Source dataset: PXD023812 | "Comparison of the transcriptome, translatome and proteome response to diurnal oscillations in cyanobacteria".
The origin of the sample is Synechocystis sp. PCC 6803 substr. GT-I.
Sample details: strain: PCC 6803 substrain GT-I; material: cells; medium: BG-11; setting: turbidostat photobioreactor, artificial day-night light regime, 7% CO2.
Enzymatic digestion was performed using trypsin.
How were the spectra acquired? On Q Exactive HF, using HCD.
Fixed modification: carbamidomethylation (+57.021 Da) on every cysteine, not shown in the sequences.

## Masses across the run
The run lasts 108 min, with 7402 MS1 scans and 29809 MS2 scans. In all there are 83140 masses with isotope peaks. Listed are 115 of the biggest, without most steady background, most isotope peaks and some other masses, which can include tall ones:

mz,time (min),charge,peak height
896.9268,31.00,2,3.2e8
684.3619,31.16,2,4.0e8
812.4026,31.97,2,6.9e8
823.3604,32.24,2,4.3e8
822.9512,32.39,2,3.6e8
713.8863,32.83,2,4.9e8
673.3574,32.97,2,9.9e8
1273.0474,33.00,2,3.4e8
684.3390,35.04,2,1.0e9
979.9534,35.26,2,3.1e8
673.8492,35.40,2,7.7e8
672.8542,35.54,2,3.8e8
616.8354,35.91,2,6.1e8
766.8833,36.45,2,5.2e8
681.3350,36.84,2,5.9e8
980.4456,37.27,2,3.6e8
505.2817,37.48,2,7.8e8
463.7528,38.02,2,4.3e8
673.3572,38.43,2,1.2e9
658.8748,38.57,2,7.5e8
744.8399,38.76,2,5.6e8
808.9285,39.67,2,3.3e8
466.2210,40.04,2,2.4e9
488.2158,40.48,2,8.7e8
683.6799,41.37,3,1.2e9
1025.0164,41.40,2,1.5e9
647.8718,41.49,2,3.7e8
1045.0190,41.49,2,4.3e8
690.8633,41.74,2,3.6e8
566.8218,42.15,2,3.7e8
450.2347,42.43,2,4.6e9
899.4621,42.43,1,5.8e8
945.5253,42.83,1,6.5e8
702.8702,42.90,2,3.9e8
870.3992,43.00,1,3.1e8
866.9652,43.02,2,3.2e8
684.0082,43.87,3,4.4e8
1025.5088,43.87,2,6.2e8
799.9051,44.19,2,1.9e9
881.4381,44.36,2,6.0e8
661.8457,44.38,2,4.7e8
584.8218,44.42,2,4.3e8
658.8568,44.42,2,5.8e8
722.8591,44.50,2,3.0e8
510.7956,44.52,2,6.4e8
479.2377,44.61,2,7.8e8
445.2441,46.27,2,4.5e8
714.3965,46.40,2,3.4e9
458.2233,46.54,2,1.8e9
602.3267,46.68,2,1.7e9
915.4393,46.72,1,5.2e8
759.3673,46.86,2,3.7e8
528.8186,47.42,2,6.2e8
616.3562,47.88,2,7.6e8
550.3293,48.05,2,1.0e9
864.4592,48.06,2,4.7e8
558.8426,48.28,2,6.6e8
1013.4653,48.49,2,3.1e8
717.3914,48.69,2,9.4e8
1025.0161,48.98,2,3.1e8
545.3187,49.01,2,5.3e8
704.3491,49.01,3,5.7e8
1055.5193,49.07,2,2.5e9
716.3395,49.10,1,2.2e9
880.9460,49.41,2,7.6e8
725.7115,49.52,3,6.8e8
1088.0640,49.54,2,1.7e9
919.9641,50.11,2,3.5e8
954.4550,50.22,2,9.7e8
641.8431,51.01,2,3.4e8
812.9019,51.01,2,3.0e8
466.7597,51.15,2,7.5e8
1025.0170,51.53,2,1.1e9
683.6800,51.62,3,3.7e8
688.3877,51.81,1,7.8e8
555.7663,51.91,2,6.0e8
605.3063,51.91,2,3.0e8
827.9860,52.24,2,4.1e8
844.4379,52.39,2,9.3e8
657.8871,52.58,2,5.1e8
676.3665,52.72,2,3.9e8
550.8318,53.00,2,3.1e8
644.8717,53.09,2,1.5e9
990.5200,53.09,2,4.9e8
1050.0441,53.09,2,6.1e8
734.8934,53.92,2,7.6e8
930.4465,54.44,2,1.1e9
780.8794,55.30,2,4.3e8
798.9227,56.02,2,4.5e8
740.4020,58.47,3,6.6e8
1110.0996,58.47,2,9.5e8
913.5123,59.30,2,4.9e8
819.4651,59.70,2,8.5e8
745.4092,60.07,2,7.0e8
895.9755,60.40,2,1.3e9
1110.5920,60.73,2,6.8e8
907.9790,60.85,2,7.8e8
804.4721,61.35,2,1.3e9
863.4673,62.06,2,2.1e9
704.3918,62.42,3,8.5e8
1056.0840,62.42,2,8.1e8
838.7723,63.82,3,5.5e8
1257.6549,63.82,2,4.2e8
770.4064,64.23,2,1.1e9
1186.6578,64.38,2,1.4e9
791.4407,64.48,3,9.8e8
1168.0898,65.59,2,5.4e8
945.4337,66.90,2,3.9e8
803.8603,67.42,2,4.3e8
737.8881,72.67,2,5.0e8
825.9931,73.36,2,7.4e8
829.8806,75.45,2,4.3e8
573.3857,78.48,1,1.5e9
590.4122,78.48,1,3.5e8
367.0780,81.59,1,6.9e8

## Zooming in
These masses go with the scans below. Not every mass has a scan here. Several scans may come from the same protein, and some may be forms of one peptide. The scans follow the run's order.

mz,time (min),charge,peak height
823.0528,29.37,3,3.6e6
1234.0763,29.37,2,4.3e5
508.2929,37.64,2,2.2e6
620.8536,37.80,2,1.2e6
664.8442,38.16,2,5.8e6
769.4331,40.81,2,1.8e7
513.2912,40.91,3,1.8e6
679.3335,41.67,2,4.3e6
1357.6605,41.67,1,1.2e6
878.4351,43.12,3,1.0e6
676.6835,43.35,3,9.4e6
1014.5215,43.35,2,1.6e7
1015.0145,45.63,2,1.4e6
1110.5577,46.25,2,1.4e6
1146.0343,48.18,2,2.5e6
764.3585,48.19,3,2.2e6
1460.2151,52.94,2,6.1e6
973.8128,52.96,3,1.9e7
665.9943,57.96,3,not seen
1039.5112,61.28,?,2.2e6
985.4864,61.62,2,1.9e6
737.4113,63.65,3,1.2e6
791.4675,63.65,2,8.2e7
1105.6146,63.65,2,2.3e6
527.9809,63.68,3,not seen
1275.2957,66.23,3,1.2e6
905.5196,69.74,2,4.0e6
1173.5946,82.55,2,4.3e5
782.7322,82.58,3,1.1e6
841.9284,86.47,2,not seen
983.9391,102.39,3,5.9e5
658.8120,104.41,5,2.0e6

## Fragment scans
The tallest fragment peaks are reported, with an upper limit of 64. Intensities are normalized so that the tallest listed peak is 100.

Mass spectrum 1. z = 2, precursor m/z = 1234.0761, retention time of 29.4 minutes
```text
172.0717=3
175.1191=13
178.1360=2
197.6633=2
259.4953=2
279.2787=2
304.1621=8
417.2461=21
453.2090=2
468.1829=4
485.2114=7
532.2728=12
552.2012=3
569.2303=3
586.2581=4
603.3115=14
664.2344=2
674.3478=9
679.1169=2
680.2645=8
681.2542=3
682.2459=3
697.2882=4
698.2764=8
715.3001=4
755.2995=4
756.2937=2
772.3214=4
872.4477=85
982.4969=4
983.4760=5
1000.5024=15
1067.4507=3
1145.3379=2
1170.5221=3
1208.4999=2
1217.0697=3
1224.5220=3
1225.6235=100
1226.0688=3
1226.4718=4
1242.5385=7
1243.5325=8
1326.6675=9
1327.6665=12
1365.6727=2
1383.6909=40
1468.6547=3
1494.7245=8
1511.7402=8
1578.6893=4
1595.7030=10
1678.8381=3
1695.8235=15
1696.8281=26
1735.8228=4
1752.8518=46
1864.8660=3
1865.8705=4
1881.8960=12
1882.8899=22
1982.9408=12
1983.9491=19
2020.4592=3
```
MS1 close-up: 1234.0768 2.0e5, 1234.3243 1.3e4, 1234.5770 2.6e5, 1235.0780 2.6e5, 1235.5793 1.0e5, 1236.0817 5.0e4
Candidate: GNANQTEGPSQGTPQQPTAADLER - 0.99
From: Sll0931 protein (sll0931, P72868)
Assignments: b2 (172.0717) | y1 (175.1191) | y2 (304.1621) | y3 (417.2461) | b5-NH3 (468.1829) | b5 (485.2114) | y4 (532.2728) | b6-NH3 (569.2303) | b6 (586.2581) | y5 (603.3115) | y6 (674.3478) | b7-H2O (697.2882) | b7-NH3 (698.2764) | b7 (715.3001) | b8-NH3 (755.2995) | b8 (772.3214) | y8 (872.4477) | y9-H2O (982.4969) | y9-NH3 (983.4760) | y9 (1000.5024) | b13-H2O (1224.5220) | y11 (1225.6235) | b13 (1242.5385) | b13 M+1 (1243.5325) | y12 (1326.6675) | y12 M+1 (1327.6665) | y13-H2O (1365.6727) | y13 (1383.6909) | y14-NH3 (1494.7245) | y14 (1511.7402) | b16-NH3 (1578.6893) | b16 (1595.7030) | y16 (1695.8235) | y16 M+1 (1696.8281) | y17-NH3 (1735.8228) | y17 (1752.8518) | y18 (1881.8960) | y18 M+1 (1882.8899) | y19 (1982.9408) | y19 M+1 (1983.9491)

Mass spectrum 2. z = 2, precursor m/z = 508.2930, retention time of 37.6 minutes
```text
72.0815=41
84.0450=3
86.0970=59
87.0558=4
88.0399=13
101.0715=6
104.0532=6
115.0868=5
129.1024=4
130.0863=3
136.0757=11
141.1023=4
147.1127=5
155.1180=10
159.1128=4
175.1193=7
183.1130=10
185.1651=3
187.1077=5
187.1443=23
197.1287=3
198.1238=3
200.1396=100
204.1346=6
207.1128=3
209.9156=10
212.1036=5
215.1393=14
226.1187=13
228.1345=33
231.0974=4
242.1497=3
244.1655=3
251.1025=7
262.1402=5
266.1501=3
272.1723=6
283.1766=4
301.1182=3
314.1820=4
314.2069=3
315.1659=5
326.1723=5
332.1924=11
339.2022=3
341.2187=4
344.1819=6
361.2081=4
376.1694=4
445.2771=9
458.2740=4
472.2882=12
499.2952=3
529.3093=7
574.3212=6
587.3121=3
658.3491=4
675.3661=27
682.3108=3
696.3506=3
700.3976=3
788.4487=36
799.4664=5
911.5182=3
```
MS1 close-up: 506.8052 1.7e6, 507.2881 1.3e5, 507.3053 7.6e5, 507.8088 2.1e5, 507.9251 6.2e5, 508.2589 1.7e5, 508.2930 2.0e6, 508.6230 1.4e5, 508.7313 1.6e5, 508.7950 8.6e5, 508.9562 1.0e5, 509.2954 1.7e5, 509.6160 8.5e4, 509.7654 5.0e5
Candidate: NIITEIQGK - 0.99
From: Sll0524 protein (sll0524, Q55521)
Assignments: E-H2O immonium (84.0450) | L/I immonium (86.0970) | a1 (87.0558) | Q immonium (101.0715) | y1-H2O (129.1024) | y1-NH3 (130.0863) | y1 (147.1127) | y2-NH3 (187.1077) | int(IT-CO) (187.1443) | int(IT-H2O) (197.1287) | a2 (200.1396) | y2 (204.1346) | int(IT) (215.1393) | b2 (228.1345) | int(TE) (231.0974) | int(IQ) (242.1497) | y3-H2O (314.1820) | y3-NH3 (315.1659) | int(ITE-H2O) (326.1723) | y3 (332.1924) | b3 (341.2187) | int(ITE) (344.1819) | y4 (445.2771) | y5 (574.3212) | y6 (675.3661) | y7 (788.4487)

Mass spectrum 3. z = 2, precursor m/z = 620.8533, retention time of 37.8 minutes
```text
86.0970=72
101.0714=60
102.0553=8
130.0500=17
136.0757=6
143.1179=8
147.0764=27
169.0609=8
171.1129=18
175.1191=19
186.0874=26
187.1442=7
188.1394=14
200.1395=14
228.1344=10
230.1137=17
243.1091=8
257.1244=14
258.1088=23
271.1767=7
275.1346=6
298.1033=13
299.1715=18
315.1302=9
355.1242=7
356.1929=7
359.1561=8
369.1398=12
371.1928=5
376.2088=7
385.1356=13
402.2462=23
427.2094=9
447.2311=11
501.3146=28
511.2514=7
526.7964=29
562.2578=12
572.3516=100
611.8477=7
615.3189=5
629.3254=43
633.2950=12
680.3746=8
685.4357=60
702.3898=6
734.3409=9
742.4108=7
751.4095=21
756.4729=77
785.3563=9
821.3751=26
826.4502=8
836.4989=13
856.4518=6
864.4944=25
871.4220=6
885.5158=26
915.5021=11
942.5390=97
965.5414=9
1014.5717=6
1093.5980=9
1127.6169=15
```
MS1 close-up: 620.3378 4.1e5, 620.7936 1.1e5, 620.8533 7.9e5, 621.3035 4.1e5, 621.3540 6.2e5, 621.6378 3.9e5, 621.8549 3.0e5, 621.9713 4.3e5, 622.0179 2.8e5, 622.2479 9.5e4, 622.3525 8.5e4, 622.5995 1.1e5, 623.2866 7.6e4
Candidate: LGQGEAIAVNLR - 0.99
From: Acetyl-coenzyme A carboxylase carboxyl transferase subunit alpha (accA, P74638)
Assignments: L/I immonium (86.0970) | Q immonium (101.0714) | E immonium (102.0553) | a2 (143.1179) | b2 (171.1129) | y1 (175.1191) | int(GQ) (186.0874) | int(NL-CO) (200.1395) | int(NL) (228.1344) | int(GQG) (243.1091) | int(GEA) (258.1088) | a3 (271.1767) | b3 (299.1715) | int(QGE) (315.1302) | b4 (356.1929) | int(GEAI) (371.1928) | y3 (402.2462) | y4 (501.3146) | y10-H2O^2+ (526.7964) | y5 (572.3516) | parent-H2O^2+ (611.8477) | y6 (685.4357) | y7 (756.4729) | y8 (885.5158) | y9 (942.5390) | y11 (1127.6169)

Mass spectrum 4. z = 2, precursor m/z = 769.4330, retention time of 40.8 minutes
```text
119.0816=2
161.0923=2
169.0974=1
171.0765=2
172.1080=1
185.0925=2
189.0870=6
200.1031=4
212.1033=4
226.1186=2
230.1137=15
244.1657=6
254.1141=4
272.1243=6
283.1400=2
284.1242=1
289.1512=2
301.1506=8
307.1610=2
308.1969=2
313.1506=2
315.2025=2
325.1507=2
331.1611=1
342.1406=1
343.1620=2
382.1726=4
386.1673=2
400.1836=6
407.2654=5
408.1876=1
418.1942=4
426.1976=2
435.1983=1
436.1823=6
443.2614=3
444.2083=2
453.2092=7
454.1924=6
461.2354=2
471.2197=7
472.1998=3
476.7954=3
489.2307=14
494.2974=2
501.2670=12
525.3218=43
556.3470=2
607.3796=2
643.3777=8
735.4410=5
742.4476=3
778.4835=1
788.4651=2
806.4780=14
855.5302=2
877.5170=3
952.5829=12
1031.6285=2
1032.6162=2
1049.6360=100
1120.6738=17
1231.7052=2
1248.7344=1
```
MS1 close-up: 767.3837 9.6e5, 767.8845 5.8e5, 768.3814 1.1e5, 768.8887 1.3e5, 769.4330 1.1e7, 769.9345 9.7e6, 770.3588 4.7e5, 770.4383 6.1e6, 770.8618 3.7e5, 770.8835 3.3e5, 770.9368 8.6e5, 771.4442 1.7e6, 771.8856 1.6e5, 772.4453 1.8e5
Candidate: STTQAPPLVSLQAPK - 0.99
From: Putative OxPP cycle protein OpcA (opcA, P73720)
Assignments: a2 (161.0923) | int(AP) (169.0974) | b2-H2O (171.0765) | int(QA-CO) (172.1080) | b2 (189.0870) | int(QA) (200.1031) | int(TQ-H2O) (212.1033) | int(TQ) (230.1137) | y2 (244.1657) | b3-H2O (272.1243) | int(TQA-H2O) (283.1400) | int(TQA) (301.1506) | int(PPL) (308.1969) | int(TTQ-H2O) (313.1506) | y3 (315.2025) | int(TTQ) (331.1611) | b4-H2O (400.1836) | int(PPLV) (407.2654) | b4 (418.1942) | y4 (443.2614) | a5 (461.2354) | b5-H2O (471.2197) | b5-NH3 (472.1998) | y9^2+ (476.7954) | b5 (489.2307) | int(PPLVS) (494.2974) | y10^2+ (525.3218) | y5 (556.3470) | int(PPLVSL) (607.3796) | y6 (643.3777) | y7 (742.4476) | y8 (855.5302) | y9 (952.5829) | y10-H2O (1031.6285) | y10-NH3 (1032.6162) | y10 (1049.6360) | y11 (1120.6738) | y12-NH3 (1231.7052) | y12 (1248.7344)

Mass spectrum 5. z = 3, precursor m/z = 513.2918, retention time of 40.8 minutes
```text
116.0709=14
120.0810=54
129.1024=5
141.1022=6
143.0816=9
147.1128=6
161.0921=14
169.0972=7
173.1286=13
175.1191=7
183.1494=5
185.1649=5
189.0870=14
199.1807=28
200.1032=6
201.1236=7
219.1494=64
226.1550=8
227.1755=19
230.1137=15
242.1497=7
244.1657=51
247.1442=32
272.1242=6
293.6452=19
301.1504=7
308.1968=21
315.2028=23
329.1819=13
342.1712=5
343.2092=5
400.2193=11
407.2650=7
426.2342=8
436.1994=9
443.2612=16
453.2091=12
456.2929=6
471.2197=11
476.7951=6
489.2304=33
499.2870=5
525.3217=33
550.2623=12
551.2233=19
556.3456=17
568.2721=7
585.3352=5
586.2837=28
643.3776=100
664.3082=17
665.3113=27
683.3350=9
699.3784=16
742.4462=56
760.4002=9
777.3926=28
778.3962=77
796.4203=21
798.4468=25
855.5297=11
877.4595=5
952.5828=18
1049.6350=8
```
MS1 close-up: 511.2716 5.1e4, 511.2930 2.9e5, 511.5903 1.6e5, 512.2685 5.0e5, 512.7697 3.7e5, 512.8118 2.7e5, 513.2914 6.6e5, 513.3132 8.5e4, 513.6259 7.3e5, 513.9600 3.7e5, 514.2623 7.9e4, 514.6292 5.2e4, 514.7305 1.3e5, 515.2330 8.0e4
Same neutral mass as scan 4, at another charge and at about the same time. Recurring here: that scan's y5, y6, y7, y8, y9, y9^2+, y10 and y10^2+.
Candidate: STTQAPPLVSLQAPK - 0.99
From: Putative OxPP cycle protein OpcA (opcA, P73720)
Assignments: y1-H2O (129.1024) | int(AP-CO) (141.1022) | y1 (147.1128) | a2 (161.0921) | int(AP) (169.0972) | int(SL-CO) (173.1286) | b2 (189.0870) | int(QA) (200.1032) | int(SL) (201.1236) | y2-H2O (226.1550) | int(TQ) (230.1137) | int(LQ) (242.1497) | y2 (244.1657) | b3-H2O (272.1242) | int(TQA) (301.1504) | int(PPL) (308.1968) | y3 (315.2028) | int(SLQ) (329.1819) | int(SLQA) (400.2193) | int(PPLV) (407.2650) | y4-NH3 (426.2342) | y4 (443.2612) | b5-H2O (471.2197) | y9^2+ (476.7951) | b5 (489.2304) | y10^2+ (525.3217) | y5 (556.3456) | b6-H2O (568.2721) | b6 (586.2837) | y6 (643.3776) | b7 (683.3350) | y7 (742.4462) | b8 (796.4203) | y8 (855.5297) | y9 (952.5828) | y10 (1049.6350)

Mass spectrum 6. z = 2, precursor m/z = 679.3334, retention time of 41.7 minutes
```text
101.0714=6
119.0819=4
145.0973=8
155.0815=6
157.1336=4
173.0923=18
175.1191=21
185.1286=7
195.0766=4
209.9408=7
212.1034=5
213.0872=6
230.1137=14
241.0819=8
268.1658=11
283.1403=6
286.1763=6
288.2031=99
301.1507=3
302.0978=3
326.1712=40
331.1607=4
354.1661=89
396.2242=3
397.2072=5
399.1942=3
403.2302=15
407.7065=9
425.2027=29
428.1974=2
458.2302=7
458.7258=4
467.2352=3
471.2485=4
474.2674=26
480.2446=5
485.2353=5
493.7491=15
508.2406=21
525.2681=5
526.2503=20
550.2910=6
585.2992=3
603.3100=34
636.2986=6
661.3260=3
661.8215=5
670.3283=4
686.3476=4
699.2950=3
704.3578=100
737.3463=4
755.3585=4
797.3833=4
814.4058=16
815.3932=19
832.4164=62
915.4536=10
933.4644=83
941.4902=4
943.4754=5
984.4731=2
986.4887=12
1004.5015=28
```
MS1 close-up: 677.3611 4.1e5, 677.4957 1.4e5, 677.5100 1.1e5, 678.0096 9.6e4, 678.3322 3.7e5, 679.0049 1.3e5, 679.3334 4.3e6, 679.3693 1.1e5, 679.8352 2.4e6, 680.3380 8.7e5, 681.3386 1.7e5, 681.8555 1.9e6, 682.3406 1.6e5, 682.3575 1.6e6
Candidate: [Gln->pyro-Glu]-QEIATQTEADLR - 0.99
From: ATP synthase subunit b (atpF, P27181)
Assignments: Q immonium (101.0714) | int(AT-CO) (145.0973) | int(AT-H2O) (155.0815) | int(IA-CO) (157.1336) | int(AT) (173.0923) | y1 (175.1191) | int(IA) (185.1286) | int(TQ-H2O) (212.1034) | a2 (213.0872) | int(TQ) (230.1137) | b2 (241.0819) | int(IAT-H2O) (268.1658) | int(ATQ-H2O) (283.1403) | int(IAT) (286.1763) | y2 (288.2031) | int(ATQ) (301.1507) | a3 (326.1712) | int(TQT) (331.1607) | b3 (354.1661) | a4 (397.2072) | y3 (403.2302) | y7-H2O^2+ (407.7065) | b4 (425.2027) | y8-H2O^2+ (458.2302) | y8-NH3^2+ (458.7258) | y8^2+ (467.2352) | y4 (474.2674) | y9-H2O^2+ (493.7491) | b5-H2O (508.2406) | b5 (526.2503) | y10-H2O^2+ (550.2910) | y5-H2O (585.2992) | y5 (603.3100) | b6-H2O (636.2986) | parent-H2O^2+ (670.3283) | y6-H2O (686.3476) | y6 (704.3578) | b7-H2O (737.3463) | b7 (755.3585) | y7-H2O (814.4058) | y7-NH3 (815.3932) | y7 (832.4164) | y8-H2O (915.4536) | y8 (933.4644) | y9-H2O (986.4887) | y9 (1004.5015)

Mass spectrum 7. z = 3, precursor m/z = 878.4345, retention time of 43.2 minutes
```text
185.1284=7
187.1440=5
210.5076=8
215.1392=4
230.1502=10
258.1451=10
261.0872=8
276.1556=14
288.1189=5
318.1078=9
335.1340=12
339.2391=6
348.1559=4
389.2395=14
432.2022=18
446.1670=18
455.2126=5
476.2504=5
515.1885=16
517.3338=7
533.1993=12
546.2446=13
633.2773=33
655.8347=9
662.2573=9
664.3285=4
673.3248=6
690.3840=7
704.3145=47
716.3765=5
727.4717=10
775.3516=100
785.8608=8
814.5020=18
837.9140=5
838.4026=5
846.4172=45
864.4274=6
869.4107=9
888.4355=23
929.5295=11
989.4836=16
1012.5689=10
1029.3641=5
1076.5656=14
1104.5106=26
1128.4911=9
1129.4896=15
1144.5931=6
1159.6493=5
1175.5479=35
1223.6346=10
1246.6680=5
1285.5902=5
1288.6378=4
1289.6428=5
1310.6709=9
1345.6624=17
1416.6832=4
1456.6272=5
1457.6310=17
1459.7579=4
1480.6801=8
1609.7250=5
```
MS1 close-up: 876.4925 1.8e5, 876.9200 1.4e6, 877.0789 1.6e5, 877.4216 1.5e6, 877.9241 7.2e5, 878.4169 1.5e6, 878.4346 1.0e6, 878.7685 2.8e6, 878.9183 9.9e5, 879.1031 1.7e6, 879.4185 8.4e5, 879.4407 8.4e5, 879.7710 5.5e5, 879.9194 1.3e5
Candidate: ITKPYSPDLEGSGIADTIAASNPCR - 0.99
From: Putative OxPP cycle protein OpcA (opcA, P73720)
Assignments: int(IA) (185.1284) | a2 (187.1440) | b2 (215.1392) | int(TK) (230.1502) | int(SGI) (258.1451) | int(ADT) (288.1189) | int(PYS) (348.1559) | y3 (432.2022) | int(PDLE) (455.2126) | int(KPYS) (476.2504) | y4 (546.2446) | y5 (633.2773) | b13-H2O^2+ (664.3285) | b6 (690.3840) | y6 (704.3145) | y7 (775.3516) | b17-H2O^2+ (864.4274) | y8 (888.4355) | y9 (989.4836) | y10 (1104.5106) | b10 (1144.5931) | y11 (1175.5479) | b12 (1288.6378) | b12 M+1 (1289.6428) | b13 (1345.6624)

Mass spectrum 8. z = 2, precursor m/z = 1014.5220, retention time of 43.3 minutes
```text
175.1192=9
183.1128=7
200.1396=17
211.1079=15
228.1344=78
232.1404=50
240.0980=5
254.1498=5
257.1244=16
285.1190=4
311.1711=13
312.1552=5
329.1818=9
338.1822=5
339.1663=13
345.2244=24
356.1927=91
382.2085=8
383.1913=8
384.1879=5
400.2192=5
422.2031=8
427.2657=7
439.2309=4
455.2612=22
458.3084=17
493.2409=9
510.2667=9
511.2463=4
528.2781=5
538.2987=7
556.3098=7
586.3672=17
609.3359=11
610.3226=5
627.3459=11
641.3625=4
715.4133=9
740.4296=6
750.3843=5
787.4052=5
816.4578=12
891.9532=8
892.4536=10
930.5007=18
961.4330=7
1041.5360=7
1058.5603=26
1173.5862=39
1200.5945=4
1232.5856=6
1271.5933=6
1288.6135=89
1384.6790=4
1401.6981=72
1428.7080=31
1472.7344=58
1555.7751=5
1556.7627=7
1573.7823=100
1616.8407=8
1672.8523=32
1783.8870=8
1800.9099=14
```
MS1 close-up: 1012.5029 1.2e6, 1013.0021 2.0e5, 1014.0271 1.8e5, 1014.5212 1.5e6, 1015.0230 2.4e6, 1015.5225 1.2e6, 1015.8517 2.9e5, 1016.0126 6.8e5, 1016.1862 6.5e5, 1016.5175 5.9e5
Candidate: VQQVTALDDQNTEQLLGR - 0.99
From: Putative OxPP cycle protein OpcA (opcA, P73720)
Assignments: y1 (175.1192) | a2 (200.1396) | b2-NH3 (211.1079) | b2 (228.1344) | y2 (232.1404) | int(QQ) (257.1244) | int(QVT-H2O) (311.1711) | int(QVT) (329.1818) | b3-H2O (338.1822) | b3-NH3 (339.1663) | y3 (345.2244) | b3 (356.1927) | int(QVTA) (400.2192) | a4 (427.2657) | b4 (455.2612) | y4 (458.3084) | b5-H2O (538.2987) | b5 (556.3098) | y5 (586.3672) | b6-H2O (609.3359) | b6-NH3 (610.3226) | b6 (627.3459) | y6 (715.4133) | b7 (740.4296) | y7 (816.4578) | y16-H2O^2+ (891.9532) | y16-NH3^2+ (892.4536) | y8 (930.5007) | y9-NH3 (1041.5360) | y9 (1058.5603) | y10 (1173.5862) | y11-NH3 (1271.5933) | y11 (1288.6135) | y12-NH3 (1384.6790) | y12 (1401.6981) | y13 (1472.7344) | y14-H2O (1555.7751) | y14-NH3 (1556.7627) | y14 (1573.7823) | y15 (1672.8523) | y16-NH3 (1783.8870) | y16 (1800.9099)
Apparently also in the isolation window: ASGGSSLARPQLYQTVPVSAISQAEQQDR [z=3] - b9 (787.4052) | y8 (961.4330) | y11 (1232.5856) | y13 (1428.7080) | b16 (1616.8407)

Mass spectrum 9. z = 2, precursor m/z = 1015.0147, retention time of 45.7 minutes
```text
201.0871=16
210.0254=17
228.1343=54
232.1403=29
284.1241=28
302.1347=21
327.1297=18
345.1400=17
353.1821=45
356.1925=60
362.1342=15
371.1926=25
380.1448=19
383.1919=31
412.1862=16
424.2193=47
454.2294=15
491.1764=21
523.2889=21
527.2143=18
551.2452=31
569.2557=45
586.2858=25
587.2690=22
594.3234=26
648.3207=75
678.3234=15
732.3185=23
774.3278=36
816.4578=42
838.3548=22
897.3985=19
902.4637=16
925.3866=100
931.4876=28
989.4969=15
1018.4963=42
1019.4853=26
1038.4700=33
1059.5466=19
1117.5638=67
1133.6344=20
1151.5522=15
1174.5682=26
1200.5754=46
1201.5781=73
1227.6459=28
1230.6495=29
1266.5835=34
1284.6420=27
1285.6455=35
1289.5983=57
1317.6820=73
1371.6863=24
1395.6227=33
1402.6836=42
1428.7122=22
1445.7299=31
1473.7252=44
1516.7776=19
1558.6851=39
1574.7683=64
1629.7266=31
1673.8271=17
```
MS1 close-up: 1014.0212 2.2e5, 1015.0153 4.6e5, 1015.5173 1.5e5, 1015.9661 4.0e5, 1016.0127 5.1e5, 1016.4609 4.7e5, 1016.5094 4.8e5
Against scan 8, the neutral mass is about 0.99 Da heavier. The peaks in common include that scan's b2, b3, y2 and y7. Shifted by that mass: scan 8's y8 to 931.4876, y9 to 1059.5466, y10 to 1174.5682, y11 to 1289.5983, y12 to 1402.6836.
Candidate: VQQVTALDDQN[Deamidated]TEQLLGR - 0.98
From: Putative OxPP cycle protein OpcA (opcA, P73720)
Assignments: b2 (228.1343) | y2 (232.1403) | int(QN[Deamidated]T-H2O) (327.1297) | int(QN[Deamidated]T) (345.1400) | int(EQL-H2O) (353.1821) | b3 (356.1925) | int(EQL) (371.1926) | y7 (816.4578) | y8 (931.4876) | y9 (1059.5466) | y10 (1174.5682) | y11 (1289.5983) | y12 (1402.6836) | y13 (1473.7252) | y14 (1574.7683) | y15 (1673.8271)

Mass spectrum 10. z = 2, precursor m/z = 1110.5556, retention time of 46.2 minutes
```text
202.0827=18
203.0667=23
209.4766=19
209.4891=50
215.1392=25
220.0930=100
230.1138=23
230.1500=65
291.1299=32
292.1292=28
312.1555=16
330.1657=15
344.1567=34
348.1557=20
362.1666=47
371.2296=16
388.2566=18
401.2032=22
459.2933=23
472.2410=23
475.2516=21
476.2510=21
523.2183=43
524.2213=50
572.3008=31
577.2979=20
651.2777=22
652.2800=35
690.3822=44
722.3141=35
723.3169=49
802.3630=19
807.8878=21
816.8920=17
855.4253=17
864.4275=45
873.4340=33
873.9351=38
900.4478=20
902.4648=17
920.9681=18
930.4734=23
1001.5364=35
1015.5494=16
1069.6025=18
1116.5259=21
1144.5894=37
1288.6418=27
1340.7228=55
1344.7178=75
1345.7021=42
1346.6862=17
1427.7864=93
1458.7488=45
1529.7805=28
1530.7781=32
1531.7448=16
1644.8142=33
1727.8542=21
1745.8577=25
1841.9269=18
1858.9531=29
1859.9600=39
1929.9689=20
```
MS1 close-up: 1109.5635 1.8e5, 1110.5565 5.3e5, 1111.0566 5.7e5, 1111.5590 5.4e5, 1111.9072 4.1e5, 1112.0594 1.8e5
Compared with scan 7, the neutral mass is about 413.19 Da lighter. Shared peaks include that scan's b2, b6, b10 and b12. Shifted by that mass: scan 7's y5 to 220.0930 (y2 here), y6 to 291.1299 (y3 here), y7 to 362.1666 (y4 here), y8 to 475.2516 (y5 here).
Candidate: ITKPYSPDLEGSGIADTIAASN - 0.99
From: Putative OxPP cycle protein OpcA (opcA, P73720)
Assignments: y2-H2O (202.0827) | y2-NH3 (203.0667) | b2 (215.1392) | y2 (220.0930) | int(AAS) (230.1138) | y3 (291.1299) | int(DTI-H2O) (312.1555) | int(DTI) (330.1657) | y4-H2O (344.1567) | int(PYS) (348.1557) | y4 (362.1666) | int(IADT) (401.2032) | y5 (475.2516) | int(KPYS) (476.2510) | b6 (690.3822) | b17-H2O^2+ (864.4275) | b17^2+ (873.4340) | b17^2+ M+1 (873.9351) | b8 (902.4648) | b18-H2O^2+ (920.9681) | b9 (1015.5494) | b10 (1144.5894) | b12 (1288.6418) | b14 (1458.7488) | b15 (1529.7805) | b15 M+1 (1530.7781) | b16 (1644.8142) | b17-H2O (1727.8542) | b17 (1745.8577) | b18-NH3 (1841.9269) | b18 (1858.9531) | b18 M+1 (1859.9600) | b19 (1929.9689)

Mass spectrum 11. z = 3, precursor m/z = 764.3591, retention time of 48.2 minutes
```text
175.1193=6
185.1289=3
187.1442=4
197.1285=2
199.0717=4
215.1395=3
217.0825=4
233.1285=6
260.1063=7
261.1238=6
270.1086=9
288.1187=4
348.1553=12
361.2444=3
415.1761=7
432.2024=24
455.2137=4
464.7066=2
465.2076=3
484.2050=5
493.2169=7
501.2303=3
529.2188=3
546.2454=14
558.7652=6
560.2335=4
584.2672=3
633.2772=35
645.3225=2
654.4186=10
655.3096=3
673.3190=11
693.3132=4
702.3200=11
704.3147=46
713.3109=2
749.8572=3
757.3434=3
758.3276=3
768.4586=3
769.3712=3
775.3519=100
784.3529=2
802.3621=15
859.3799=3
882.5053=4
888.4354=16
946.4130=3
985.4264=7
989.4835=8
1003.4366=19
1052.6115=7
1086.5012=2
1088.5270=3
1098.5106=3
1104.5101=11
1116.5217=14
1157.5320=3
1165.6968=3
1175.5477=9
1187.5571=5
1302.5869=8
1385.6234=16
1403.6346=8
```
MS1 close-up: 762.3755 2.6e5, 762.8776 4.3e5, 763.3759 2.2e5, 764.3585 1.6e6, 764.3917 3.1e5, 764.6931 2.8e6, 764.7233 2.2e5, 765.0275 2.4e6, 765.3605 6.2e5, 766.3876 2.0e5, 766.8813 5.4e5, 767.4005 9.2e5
Compared with scan 7, this peptide measures about 342.23 Da lighter. Recurring here: scan 7's y4, y5, y6, y7, y8, y9, y10 and y11. Shifted by that mass: that scan's b6 to 348.1553 (b3 here), b10 to 802.3621 (b7 here), b12 to 946.4130 (b9 here), b13 to 1003.4366 (b10 here).
Candidate: PYSPDLEGSGIADTIAASNPCR - 0.99
From: Putative OxPP cycle protein OpcA (opcA, P73720)
Assignments: y1 (175.1193) | int(IA) (185.1289) | int(TI-CO) (187.1442) | int(TI-H2O) (197.1285) | int(DT-H2O) (199.0717) | int(TI) (215.1395) | int(DT) (217.0825) | a2 (233.1285) | b2 (261.1238) | int(ADT-H2O) (270.1086) | int(ADT) (288.1187) | b3 (348.1553) | y3-NH3 (415.1761) | y3 (432.2024) | int(PDLE) (455.2137) | y4-NH3 (529.2188) | y4 (546.2454) | b5 (560.2335) | y5 (633.2772) | a6 (645.3225) | b6-H2O (655.3096) | b6 (673.3190) | y6 (704.3147) | y7-H2O (757.3434) | y7-NH3 (758.3276) | y7 (775.3519) | b7-H2O (784.3529) | b7 (802.3621) | b8 (859.3799) | y8 (888.4354) | b9 (946.4130) | b10-H2O (985.4264) | y9 (989.4835) | b10 (1003.4366) | y10-H2O (1086.5012) | a11 (1088.5270) | b11-H2O (1098.5106) | y10 (1104.5101) | b11 (1116.5217) | y11-H2O (1157.5320) | y11 (1175.5477) | b12 (1187.5571) | b13 (1302.5869) | b14-H2O (1385.6234) | b14 (1403.6346)

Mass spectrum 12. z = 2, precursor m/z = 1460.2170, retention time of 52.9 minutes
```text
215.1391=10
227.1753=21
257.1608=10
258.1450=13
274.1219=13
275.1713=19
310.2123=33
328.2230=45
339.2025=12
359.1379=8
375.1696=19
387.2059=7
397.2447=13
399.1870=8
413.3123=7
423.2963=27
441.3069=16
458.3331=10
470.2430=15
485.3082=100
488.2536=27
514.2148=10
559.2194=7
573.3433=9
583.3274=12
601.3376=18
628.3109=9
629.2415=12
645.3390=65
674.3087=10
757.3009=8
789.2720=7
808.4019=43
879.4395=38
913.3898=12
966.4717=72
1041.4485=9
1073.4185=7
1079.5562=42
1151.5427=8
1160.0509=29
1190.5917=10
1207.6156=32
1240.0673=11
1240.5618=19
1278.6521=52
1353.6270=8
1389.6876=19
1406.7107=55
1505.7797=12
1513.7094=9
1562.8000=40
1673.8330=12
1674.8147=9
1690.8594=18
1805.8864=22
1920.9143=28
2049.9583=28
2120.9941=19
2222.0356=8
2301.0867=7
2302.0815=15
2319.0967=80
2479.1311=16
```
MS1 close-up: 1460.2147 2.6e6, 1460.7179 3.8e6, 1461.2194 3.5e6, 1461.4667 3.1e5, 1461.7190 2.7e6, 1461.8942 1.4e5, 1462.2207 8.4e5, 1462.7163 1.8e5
Candidate: IITLCPTAEDDQGVQAQLSAYCPIQK - 0.99
From: Putative OxPP cycle protein OpcA (opcA, P73720)
Assignments: int(IT) (215.1391) | b2 (227.1753) | y2-H2O (257.1608) | y2-NH3 (258.1450) | int(LC) (274.1219) | y2 (275.1713) | b3-H2O (310.2123) | b3 (328.2230) | int(PIQ) (339.2025) | int(CPT) (359.1379) | int(TLC) (375.1696) | int(PTAE) (399.1870) | a4 (413.3123) | b4-H2O (423.2963) | b4 (441.3069) | y4 (485.3082) | int(ITLC) (488.2536) | int(PTAED) (514.2148) | a5 (573.3433) | b5-H2O (583.3274) | b5 (601.3376) | y5-NH3 (628.3109) | int(PTAEDD) (629.2415) | y5 (645.3390) | y6 (808.4019) | y7 (879.4395) | y8 (966.4717) | y9 (1079.5562) | y21-NH3^2+ (1151.5427) | y21^2+ (1160.0509) | y10-NH3 (1190.5917) | y10 (1207.6156) | y22^2+ (1240.0673) | y22^2+ M+1 (1240.5618) | y11 (1278.6521) | y12-NH3 (1389.6876) | y12 (1406.7107) | y13 (1505.7797) | b14 (1513.7094) | y14 (1562.8000) | y15-NH3 (1673.8330) | y15 (1690.8594) | y16 (1805.8864) | y17 (1920.9143) | y18 (2049.9583) | y19 (2120.9941) | y20 (2222.0356) | y21-H2O (2301.0867) | y21-NH3 (2302.0815) | y21 (2319.0967) | y22 (2479.1311)

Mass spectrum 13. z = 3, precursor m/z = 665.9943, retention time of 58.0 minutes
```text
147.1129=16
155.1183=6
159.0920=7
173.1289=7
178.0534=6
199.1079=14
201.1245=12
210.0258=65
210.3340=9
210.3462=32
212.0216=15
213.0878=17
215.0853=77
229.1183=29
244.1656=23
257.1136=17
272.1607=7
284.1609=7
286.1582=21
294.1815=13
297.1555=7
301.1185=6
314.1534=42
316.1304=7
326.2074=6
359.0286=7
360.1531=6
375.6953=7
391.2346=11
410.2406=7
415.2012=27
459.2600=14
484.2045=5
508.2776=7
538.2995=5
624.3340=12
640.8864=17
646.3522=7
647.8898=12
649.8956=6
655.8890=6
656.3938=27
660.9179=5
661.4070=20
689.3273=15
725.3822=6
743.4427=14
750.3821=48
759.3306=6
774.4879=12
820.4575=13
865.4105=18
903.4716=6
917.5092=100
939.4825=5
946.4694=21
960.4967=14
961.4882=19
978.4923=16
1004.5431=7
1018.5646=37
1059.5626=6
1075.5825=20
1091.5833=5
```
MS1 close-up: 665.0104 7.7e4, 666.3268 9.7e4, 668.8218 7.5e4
Candidate: ESPYTQAQILDPDFFPK - 0.99
From: Slr1203 protein (slr1203, P73353)
Assignments: y1 (147.1129) | y2 (244.1656) | y6^2+ (375.6953) | y3 (391.2346) | y4 (538.2995) | y6 (750.3821) | b7-H2O (759.3306) | y7 (865.4105) | y8 (978.4923) | y9 (1091.5833)

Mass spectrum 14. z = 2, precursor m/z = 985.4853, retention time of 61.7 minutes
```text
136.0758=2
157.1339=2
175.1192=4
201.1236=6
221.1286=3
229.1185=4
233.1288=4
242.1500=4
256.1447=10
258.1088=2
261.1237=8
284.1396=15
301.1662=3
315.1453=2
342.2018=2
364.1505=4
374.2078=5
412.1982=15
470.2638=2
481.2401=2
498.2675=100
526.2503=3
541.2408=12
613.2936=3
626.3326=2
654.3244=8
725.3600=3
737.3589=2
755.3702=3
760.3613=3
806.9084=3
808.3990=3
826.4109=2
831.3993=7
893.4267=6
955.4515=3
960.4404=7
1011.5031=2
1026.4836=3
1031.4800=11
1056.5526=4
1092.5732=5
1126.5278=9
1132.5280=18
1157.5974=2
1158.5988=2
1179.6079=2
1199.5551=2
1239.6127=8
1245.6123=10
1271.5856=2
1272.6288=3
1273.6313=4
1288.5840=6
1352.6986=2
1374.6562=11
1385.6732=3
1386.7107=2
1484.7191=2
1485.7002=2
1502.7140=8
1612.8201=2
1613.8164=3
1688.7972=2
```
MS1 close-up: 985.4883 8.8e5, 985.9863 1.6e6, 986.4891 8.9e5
Candidate: LAPWQELTAEAFDPPER - 0.99
From: Putative OxPP cycle protein OpcA (opcA, P73720)
Assignments: a2 (157.1339) | y1 (175.1192) | int(PW-CO) (256.1447) | int(QE) (258.1088) | int(PW) (284.1396) | int(WQ) (315.1453) | int(PWQ) (412.1982) | y4-NH3 (481.2401) | y4 (498.2675) | int(PWQE) (541.2408) | y5 (613.2936) | int(PWQEL) (654.3244) | b6 (725.3600) | int(PWQELT) (755.3702) | y6 (760.3613) | y7 (831.3993) | y15^2+ (893.4267) | y8 (960.4404) | y9 (1031.4800) | y10 (1132.5280) | y11 (1245.6123) | y12 (1374.6562) | y13-NH3 (1485.7002) | y13 (1502.7140) | y14 (1688.7972)

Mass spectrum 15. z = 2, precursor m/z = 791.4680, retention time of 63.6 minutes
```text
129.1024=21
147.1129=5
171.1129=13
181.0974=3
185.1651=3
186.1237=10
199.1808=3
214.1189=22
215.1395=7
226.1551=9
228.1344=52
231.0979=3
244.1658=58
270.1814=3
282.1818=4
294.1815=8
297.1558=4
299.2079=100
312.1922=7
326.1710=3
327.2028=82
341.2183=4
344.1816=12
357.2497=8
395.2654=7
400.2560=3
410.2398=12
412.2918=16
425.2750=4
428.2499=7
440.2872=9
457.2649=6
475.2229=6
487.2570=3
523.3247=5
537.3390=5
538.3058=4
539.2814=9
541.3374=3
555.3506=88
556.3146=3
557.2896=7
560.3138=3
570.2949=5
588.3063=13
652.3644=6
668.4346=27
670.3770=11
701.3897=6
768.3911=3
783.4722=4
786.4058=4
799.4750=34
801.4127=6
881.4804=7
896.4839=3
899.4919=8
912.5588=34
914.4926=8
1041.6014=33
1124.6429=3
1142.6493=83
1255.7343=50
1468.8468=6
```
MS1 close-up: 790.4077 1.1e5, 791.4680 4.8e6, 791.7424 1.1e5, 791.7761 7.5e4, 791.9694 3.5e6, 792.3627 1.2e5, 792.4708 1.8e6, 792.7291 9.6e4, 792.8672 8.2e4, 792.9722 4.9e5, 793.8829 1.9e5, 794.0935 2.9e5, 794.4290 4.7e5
Candidate: IGGVITELMLPTLPK - 0.99
From: Putative OxPP cycle protein OpcA (opcA, P73720)
Assignments: y1-H2O (129.1024) | y1 (147.1129) | b2 (171.1129) | int(GGV) (214.1189) | int(IT) (215.1395) | y2-H2O (226.1551) | b3 (228.1344) | int(TE) (231.0979) | y2 (244.1658) | int(GVI) (270.1814) | int(LPT-H2O) (294.1815) | a4 (299.2079) | int(LPT) (312.1922) | int(ITE-H2O) (326.1710) | b4 (327.2028) | int(ITE) (344.1816) | y3 (357.2497) | a5 (412.2918) | int(LPTL) (425.2750) | b5 (440.2872) | int(ITEL) (457.2649) | int(TELM) (475.2229) | int(ELML) (487.2570) | b6-H2O (523.3247) | y5-H2O (537.3390) | b6 (541.3374) | y5 (555.3506) | b7-H2O (652.3644) | y6 (668.4346) | b7 (670.3770) | y7 (799.4750) | b9-H2O (896.4839) | y8 (912.5588) | y9 (1041.6014) | b11 (1124.6429) | y10 (1142.6493) | y11 (1255.7343) | y14 (1468.8468)

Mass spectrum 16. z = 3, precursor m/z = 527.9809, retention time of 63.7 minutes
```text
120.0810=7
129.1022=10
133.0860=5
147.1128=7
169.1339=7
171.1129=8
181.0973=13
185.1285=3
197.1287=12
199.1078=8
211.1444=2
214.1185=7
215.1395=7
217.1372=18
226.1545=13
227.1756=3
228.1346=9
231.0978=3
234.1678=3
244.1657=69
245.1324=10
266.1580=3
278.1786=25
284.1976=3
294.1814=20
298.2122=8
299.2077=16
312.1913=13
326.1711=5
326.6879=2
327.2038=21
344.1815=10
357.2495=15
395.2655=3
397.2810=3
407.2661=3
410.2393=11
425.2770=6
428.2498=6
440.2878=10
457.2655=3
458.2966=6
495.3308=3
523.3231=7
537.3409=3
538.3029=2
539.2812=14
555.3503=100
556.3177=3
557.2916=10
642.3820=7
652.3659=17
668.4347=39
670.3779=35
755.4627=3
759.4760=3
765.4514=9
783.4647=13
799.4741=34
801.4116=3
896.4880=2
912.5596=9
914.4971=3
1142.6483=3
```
The same neutral mass as scan 15, at another charge and at about the same time. The peaks in common include that scan's y1, y2, y3, y5, y6, y7, y8 and y10.
Candidate: IGGVITELMLPTLPK - 0.99
From: Putative OxPP cycle protein OpcA (opcA, P73720)
Assignments: y1-H2O (129.1022) | y1 (147.1128) | b2 (171.1129) | int(PT-H2O) (181.0973) | int(IT-H2O) (197.1287) | int(PT) (199.1078) | int(LP) (211.1444) | int(GGV) (214.1185) | int(IT) (215.1395) | int(LM-CO) (217.1372) | y2-H2O (226.1545) | b3 (228.1346) | int(TE) (231.0978) | y2 (244.1657) | int(LM) (245.1324) | y5^2+ (278.1786) | int(LPT-H2O) (294.1814) | a4 (299.2077) | int(LPT) (312.1913) | int(ITE-H2O) (326.1711) | b4 (327.2038) | int(ITE) (344.1815) | y3 (357.2495) | int(LPTL) (425.2770) | b5 (440.2878) | int(ITEL) (457.2655) | y4 (458.2966) | b6-H2O (523.3231) | y5-H2O (537.3409) | y5 (555.3503) | a7 (642.3820) | b7-H2O (652.3659) | y6 (668.4347) | b7 (670.3779) | a8 (755.4627) | b8-H2O (765.4514) | b8 (783.4647) | y7 (799.4741) | b9-H2O (896.4880) | y8 (912.5596) | b9 (914.4971) | y10 (1142.6483)

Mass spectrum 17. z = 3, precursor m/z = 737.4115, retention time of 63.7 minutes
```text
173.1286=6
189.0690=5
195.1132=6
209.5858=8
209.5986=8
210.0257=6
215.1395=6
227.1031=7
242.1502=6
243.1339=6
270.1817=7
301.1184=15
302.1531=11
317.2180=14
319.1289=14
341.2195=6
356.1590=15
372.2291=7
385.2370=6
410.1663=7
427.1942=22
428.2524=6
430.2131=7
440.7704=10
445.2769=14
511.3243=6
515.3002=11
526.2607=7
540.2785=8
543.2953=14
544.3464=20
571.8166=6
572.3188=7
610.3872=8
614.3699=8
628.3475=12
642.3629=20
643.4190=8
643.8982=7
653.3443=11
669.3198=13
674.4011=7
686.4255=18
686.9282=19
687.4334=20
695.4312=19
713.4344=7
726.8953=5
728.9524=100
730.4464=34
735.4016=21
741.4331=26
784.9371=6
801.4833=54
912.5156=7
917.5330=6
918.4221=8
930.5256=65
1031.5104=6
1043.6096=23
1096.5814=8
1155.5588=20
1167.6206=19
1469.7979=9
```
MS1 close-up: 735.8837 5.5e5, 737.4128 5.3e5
Candidate: MGLAGIVVPSGNALEASVVQGLK - 0.99
From: Slr0904 protein (slr0904, Q55372)
Assignments: b2 (189.0690) | int(LE-CO) (215.1395) | int(GLA) (242.1502) | int(LE) (243.1339) | int(GIV) (270.1817) | b3 (302.1531) | y3 (317.2180) | int(AGIV) (341.2195) | int(PSGN) (356.1590) | int(PSGNA) (427.1942) | y4-NH3 (428.2524) | b5 (430.2131) | y4 (445.2769) | a6 (515.3002) | int(PSGNAL) (540.2785) | b6 (543.2953) | y5 (544.3464) | a7 (614.3699) | b7 (642.3629) | y6 (643.4190) | a8 (713.4344) | y15-NH3^2+ (726.8953) | y7 (730.4464) | y15^2+ (735.4016) | b8 (741.4331) | y16^2+ (784.9371) | y8 (801.4833) | y9-H2O (912.5156) | y9 (930.5256) | y10 (1043.6096) | b12 (1096.5814) | b13 (1167.6206) | y15 (1469.7979)

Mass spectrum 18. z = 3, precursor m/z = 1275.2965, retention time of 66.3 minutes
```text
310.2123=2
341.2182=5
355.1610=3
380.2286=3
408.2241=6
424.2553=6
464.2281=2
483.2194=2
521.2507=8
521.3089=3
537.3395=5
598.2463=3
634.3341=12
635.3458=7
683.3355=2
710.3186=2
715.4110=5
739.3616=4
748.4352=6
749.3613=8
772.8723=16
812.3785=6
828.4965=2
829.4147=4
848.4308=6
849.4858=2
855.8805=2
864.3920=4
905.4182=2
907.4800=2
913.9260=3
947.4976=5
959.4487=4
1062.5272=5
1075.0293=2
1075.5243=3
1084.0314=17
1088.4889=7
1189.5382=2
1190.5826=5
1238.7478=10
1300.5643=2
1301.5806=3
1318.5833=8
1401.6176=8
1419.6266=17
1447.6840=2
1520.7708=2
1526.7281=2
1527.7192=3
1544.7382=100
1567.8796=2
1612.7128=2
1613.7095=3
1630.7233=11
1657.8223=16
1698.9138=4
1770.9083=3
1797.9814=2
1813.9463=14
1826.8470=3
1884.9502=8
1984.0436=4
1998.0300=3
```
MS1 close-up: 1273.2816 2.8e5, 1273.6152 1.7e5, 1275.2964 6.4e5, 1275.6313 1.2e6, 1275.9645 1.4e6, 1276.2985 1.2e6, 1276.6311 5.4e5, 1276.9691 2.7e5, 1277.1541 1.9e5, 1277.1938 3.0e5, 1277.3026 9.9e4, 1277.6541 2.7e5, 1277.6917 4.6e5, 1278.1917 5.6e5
Candidate: LPEANSAEFETETPNPVINLLPEQQDVVDLGGTMR - 0.98
From: CTP synthase (pyrG, P74208)
Assignments: int(PVI) (310.2123) | int(INL) (341.2182) | int(PEQ) (355.1610) | int(PNPV) (408.2241) | int(NPVI) (424.2553) | y4 (464.2281) | int(PEQQ) (483.2194) | y5 (521.2507) | int(PNPVI) (521.3089) | int(PVINL) (537.3395) | int(PEQQD) (598.2463) | y6 (634.3341) | b7 (683.3355) | y7 (749.3613) | y14^2+ (772.8723) | b8 (812.3785) | y15^2+ (829.4147) | y8 (848.4308) | y9 (947.4976) | b9 (959.4487) | y10 (1062.5272) | b10 (1088.4889) | b11 (1189.5382) | y11 (1190.5826) | b12-H2O (1300.5643) | b12 (1318.5833) | b13-H2O (1401.6176) | b13 (1419.6266) | y13 (1447.6840) | y14-H2O (1526.7281) | y14-NH3 (1527.7192) | y14 (1544.7382) | b15-H2O (1612.7128) | b15-NH3 (1613.7095) | b15 (1630.7233) | y15 (1657.8223) | y16 (1770.9083) | b17 (1826.8470) | y17 (1884.9502) | y18 (1998.0300)

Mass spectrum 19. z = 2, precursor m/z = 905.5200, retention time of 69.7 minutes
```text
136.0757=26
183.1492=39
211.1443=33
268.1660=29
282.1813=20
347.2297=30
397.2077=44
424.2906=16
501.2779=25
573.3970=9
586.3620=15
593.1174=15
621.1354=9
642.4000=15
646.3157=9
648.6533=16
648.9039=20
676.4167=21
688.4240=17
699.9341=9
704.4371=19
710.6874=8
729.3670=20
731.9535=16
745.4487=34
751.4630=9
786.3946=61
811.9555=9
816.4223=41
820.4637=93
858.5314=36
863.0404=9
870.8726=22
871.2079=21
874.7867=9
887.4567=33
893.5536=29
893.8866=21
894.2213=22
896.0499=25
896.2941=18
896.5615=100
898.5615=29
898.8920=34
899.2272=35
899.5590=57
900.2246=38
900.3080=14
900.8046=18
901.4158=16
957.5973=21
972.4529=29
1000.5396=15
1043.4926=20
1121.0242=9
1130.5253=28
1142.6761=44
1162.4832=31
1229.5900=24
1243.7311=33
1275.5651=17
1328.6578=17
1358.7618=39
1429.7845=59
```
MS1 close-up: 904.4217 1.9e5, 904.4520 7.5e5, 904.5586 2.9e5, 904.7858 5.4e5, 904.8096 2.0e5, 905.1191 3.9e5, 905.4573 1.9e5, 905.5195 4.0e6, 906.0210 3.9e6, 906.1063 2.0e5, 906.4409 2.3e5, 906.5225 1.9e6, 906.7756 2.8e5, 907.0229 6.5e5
Candidate: GLPLADTGQVLGDLISLK - 0.99
From: Putative OxPP cycle protein OpcA (opcA, P73720)
Assignments: b3 (268.1660) | int(PLA) (282.1813) | y3 (347.2297) | int(PLAD) (397.2077) | y5 (573.3970) | y6 (688.4240) | y7 (745.4487) | y16-NH3^2+ (811.9555) | y16^2+ (820.4637) | y8 (858.5314) | y9 (957.5973) | y11 (1142.6761) | y12 (1243.7311) | y13 (1358.7618) | y14 (1429.7845)

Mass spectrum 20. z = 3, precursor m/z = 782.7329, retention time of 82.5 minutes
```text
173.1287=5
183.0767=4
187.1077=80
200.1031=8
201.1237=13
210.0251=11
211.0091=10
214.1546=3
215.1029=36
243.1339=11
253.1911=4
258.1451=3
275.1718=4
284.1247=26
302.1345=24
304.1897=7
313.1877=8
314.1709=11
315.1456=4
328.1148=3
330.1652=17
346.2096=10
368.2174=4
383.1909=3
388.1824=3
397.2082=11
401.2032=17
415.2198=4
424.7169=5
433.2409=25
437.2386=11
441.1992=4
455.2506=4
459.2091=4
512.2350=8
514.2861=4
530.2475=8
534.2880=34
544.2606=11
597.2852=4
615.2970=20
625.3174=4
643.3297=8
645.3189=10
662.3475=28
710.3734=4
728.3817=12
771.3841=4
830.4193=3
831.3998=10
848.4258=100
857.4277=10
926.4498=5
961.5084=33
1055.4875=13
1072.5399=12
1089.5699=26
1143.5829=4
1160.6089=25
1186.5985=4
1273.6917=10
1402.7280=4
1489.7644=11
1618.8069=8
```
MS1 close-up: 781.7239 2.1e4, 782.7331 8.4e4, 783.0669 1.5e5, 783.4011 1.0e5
Candidate: DVSLEAIESELAQIWQTSAQK - 0.99
From: Putative OxPP cycle protein OpcA (opcA, P73720)
Assignments: int(SL-CO) (173.1287) | a2 (187.1077) | int(AQ) (200.1031) | int(SL) (201.1237) | b2 (215.1029) | int(LE) (243.1339) | y2-NH3 (258.1451) | y2 (275.1718) | b3-H2O (284.1247) | b3 (302.1345) | int(LAQ) (313.1877) | int(LEA) (314.1709) | int(WQ) (315.1456) | int(SLE) (330.1652) | y3 (346.2096) | int(QTSA) (388.1824) | b4-H2O (397.2082) | int(SLEA) (401.2032) | b4 (415.2198) | y7^2+ (424.7169) | y4 (433.2409) | int(IESE) (459.2091) | y5 (534.2880) | b5 (544.2606) | b6-H2O (597.2852) | b6 (615.2970) | y6-NH3 (645.3189) | y6 (662.3475) | b7-H2O (710.3734) | b7 (728.3817) | y7-H2O (830.4193) | y7-NH3 (831.3998) | y7 (848.4258) | b8 (857.4277) | b9-H2O (926.4498) | y8 (961.5084) | b10-H2O (1055.4875) | y9-NH3 (1072.5399) | y9 (1089.5699) | y10-NH3 (1143.5829) | y10 (1160.6089) | y11 (1273.6917) | y12 (1402.7280) | y13 (1489.7644) | y14 (1618.8069)

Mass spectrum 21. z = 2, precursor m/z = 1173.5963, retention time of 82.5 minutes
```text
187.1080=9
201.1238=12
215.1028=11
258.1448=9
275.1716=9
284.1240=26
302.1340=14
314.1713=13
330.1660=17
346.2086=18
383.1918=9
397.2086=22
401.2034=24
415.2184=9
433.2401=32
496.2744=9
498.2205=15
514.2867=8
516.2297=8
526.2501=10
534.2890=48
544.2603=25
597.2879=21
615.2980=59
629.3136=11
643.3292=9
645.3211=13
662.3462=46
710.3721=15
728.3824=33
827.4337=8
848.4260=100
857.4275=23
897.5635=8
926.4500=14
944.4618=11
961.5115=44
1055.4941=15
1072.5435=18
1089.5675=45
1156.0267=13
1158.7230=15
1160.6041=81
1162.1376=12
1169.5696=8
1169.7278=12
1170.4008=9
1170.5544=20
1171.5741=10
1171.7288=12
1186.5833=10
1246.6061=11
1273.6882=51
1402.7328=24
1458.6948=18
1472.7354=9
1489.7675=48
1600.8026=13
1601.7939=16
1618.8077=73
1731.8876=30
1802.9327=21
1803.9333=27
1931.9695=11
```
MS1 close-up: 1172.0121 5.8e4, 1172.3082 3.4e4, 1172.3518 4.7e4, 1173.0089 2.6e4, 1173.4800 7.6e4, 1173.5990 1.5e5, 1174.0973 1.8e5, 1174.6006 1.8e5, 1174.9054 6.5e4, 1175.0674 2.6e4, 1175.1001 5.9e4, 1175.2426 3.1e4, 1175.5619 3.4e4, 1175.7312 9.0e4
Same neutral mass as scan 20, in a different charge state and at about the same time. The peaks in common include scan 20's y7, y8, y9, y10, y11, y12, y13 and y14.
Candidate: DVSLEAIESELAQIWQTSAQK - 0.99
From: Putative OxPP cycle protein OpcA (opcA, P73720)
Assignments: a2 (187.1080) | int(SL) (201.1238) | b2 (215.1028) | y2-NH3 (258.1448) | y2 (275.1716) | b3-H2O (284.1240) | b3 (302.1340) | int(LEA) (314.1713) | int(SLE) (330.1660) | y3 (346.2086) | b4-H2O (397.2086) | int(SLEA) (401.2034) | b4 (415.2184) | y4 (433.2401) | b5-H2O (526.2501) | y5 (534.2890) | b5 (544.2603) | b6-H2O (597.2879) | b6 (615.2980) | y6-NH3 (645.3211) | y6 (662.3462) | b7-H2O (710.3721) | b7 (728.3824) | y7 (848.4260) | b8 (857.4275) | b9-H2O (926.4500) | b9 (944.4618) | y8 (961.5115) | b10-H2O (1055.4941) | y9-NH3 (1072.5435) | y9 (1089.5675) | y10 (1160.6041) | b11 (1186.5833) | y11 (1273.6882) | y12 (1402.7328) | y13-NH3 (1472.7354) | y13 (1489.7675) | y14-H2O (1600.8026) | y14-NH3 (1601.7939) | y14 (1618.8077) | y15 (1731.8876) | y16 (1802.9327) | y16 M+1 (1803.9333) | y17 (1931.9695)

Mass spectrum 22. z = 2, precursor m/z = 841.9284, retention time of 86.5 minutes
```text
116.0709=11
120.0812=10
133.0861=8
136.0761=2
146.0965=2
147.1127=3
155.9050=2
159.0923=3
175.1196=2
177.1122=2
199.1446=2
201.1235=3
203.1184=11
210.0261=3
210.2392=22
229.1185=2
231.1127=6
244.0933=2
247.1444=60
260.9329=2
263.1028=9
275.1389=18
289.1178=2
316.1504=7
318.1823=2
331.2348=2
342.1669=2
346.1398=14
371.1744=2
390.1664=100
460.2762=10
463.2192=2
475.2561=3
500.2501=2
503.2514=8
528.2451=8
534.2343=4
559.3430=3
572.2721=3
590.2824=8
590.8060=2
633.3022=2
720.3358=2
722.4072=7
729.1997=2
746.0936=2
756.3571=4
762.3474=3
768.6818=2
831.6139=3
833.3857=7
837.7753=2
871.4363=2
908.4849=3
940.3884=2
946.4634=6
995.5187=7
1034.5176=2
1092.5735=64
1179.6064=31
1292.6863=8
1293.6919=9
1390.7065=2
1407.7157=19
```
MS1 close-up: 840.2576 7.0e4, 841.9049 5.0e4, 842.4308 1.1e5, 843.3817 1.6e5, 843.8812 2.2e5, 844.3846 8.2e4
Candidate: no peptide assigned

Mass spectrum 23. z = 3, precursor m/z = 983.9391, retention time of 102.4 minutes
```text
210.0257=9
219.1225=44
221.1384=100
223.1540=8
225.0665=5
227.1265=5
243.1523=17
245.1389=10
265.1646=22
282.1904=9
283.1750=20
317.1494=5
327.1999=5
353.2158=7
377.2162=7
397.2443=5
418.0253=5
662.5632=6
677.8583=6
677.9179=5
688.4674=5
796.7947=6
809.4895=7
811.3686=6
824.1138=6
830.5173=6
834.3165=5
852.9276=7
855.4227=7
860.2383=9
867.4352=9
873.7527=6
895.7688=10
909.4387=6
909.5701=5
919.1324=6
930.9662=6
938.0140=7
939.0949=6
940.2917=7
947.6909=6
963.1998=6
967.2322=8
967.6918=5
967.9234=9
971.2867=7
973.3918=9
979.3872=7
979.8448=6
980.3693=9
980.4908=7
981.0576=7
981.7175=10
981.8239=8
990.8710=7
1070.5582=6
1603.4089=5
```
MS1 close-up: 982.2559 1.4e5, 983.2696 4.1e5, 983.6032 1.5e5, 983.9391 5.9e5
Candidate: no reliable match

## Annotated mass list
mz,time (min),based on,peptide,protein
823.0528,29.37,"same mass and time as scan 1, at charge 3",GNANQTEGPSQGTPQQPTAADLER,Sll0931 protein (P72868)
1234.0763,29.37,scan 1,GNANQTEGPSQGTPQQPTAADLER,Sll0931 protein (P72868)
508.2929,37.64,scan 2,NIITEIQGK,Sll0524 protein (Q55521)
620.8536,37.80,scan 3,LGQGEAIAVNLR,accA
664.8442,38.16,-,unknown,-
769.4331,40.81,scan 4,STTQAPPLVSLQAPK,opcA
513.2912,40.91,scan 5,STTQAPPLVSLQAPK,opcA
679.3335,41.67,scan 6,[Gln->pyro-Glu]-QEIATQTEADLR,atpF
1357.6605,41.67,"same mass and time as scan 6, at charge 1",[Gln->pyro-Glu]-QEIATQTEADLR,atpF
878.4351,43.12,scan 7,ITKPYSPDLEGSGIADTIAASNPCR,opcA
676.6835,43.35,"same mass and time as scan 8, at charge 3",VQQVTALDDQNTEQLLGR,opcA
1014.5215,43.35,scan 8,VQQVTALDDQNTEQLLGR,opcA
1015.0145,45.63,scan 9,VQQVTALDDQN[Deamidated]TEQLLGR,opcA
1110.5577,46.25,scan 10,ITKPYSPDLEGSGIADTIAASN,opcA
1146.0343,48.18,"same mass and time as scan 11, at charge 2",PYSPDLEGSGIADTIAASNPCR,opcA
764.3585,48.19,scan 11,PYSPDLEGSGIADTIAASNPCR,opcA
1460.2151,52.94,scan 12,IITLCPTAEDDQGVQAQLSAYCPIQK,opcA
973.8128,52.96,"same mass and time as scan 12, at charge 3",IITLCPTAEDDQGVQAQLSAYCPIQK,opcA
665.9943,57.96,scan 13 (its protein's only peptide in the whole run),ESPYTQAQILDPDFFPK,Slr1203 protein (P73353) (rests on one peptide)
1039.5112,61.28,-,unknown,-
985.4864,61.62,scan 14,LAPWQELTAEAFDPPER,opcA
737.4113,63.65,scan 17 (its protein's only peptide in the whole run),MGLAGIVVPSGNALEASVVQGLK,Slr0904 protein (Q55372) (rests on one peptide)
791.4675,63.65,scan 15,IGGVITELMLPTLPK,opcA
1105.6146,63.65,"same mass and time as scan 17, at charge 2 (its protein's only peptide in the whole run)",MGLAGIVVPSGNALEASVVQGLK,Slr0904 protein (Q55372) (rests on one peptide)
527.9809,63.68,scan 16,IGGVITELMLPTLPK,opcA
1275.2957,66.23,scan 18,LPEANSAEFETETPNPVINLLPEQQDVVDLGGTMR,pyrG
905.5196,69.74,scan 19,GLPLADTGQVLGDLISLK,opcA
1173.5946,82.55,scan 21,DVSLEAIESELAQIWQTSAQK,opcA
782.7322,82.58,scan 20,DVSLEAIESELAQIWQTSAQK,opcA
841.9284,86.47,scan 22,unknown,-
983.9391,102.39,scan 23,unknown,-
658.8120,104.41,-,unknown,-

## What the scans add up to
- Scans 4, 5, 7, 8, 9, 10, 11, 12, 14, 15, 16, 19, 20 and 21: 10 peptides of Putative OxPP cycle protein OpcA (opcA, P73720). These scans cover residues 20-55, 146-196, 220-234, 294-310, 378-395 and 430-447 of its 475 residues.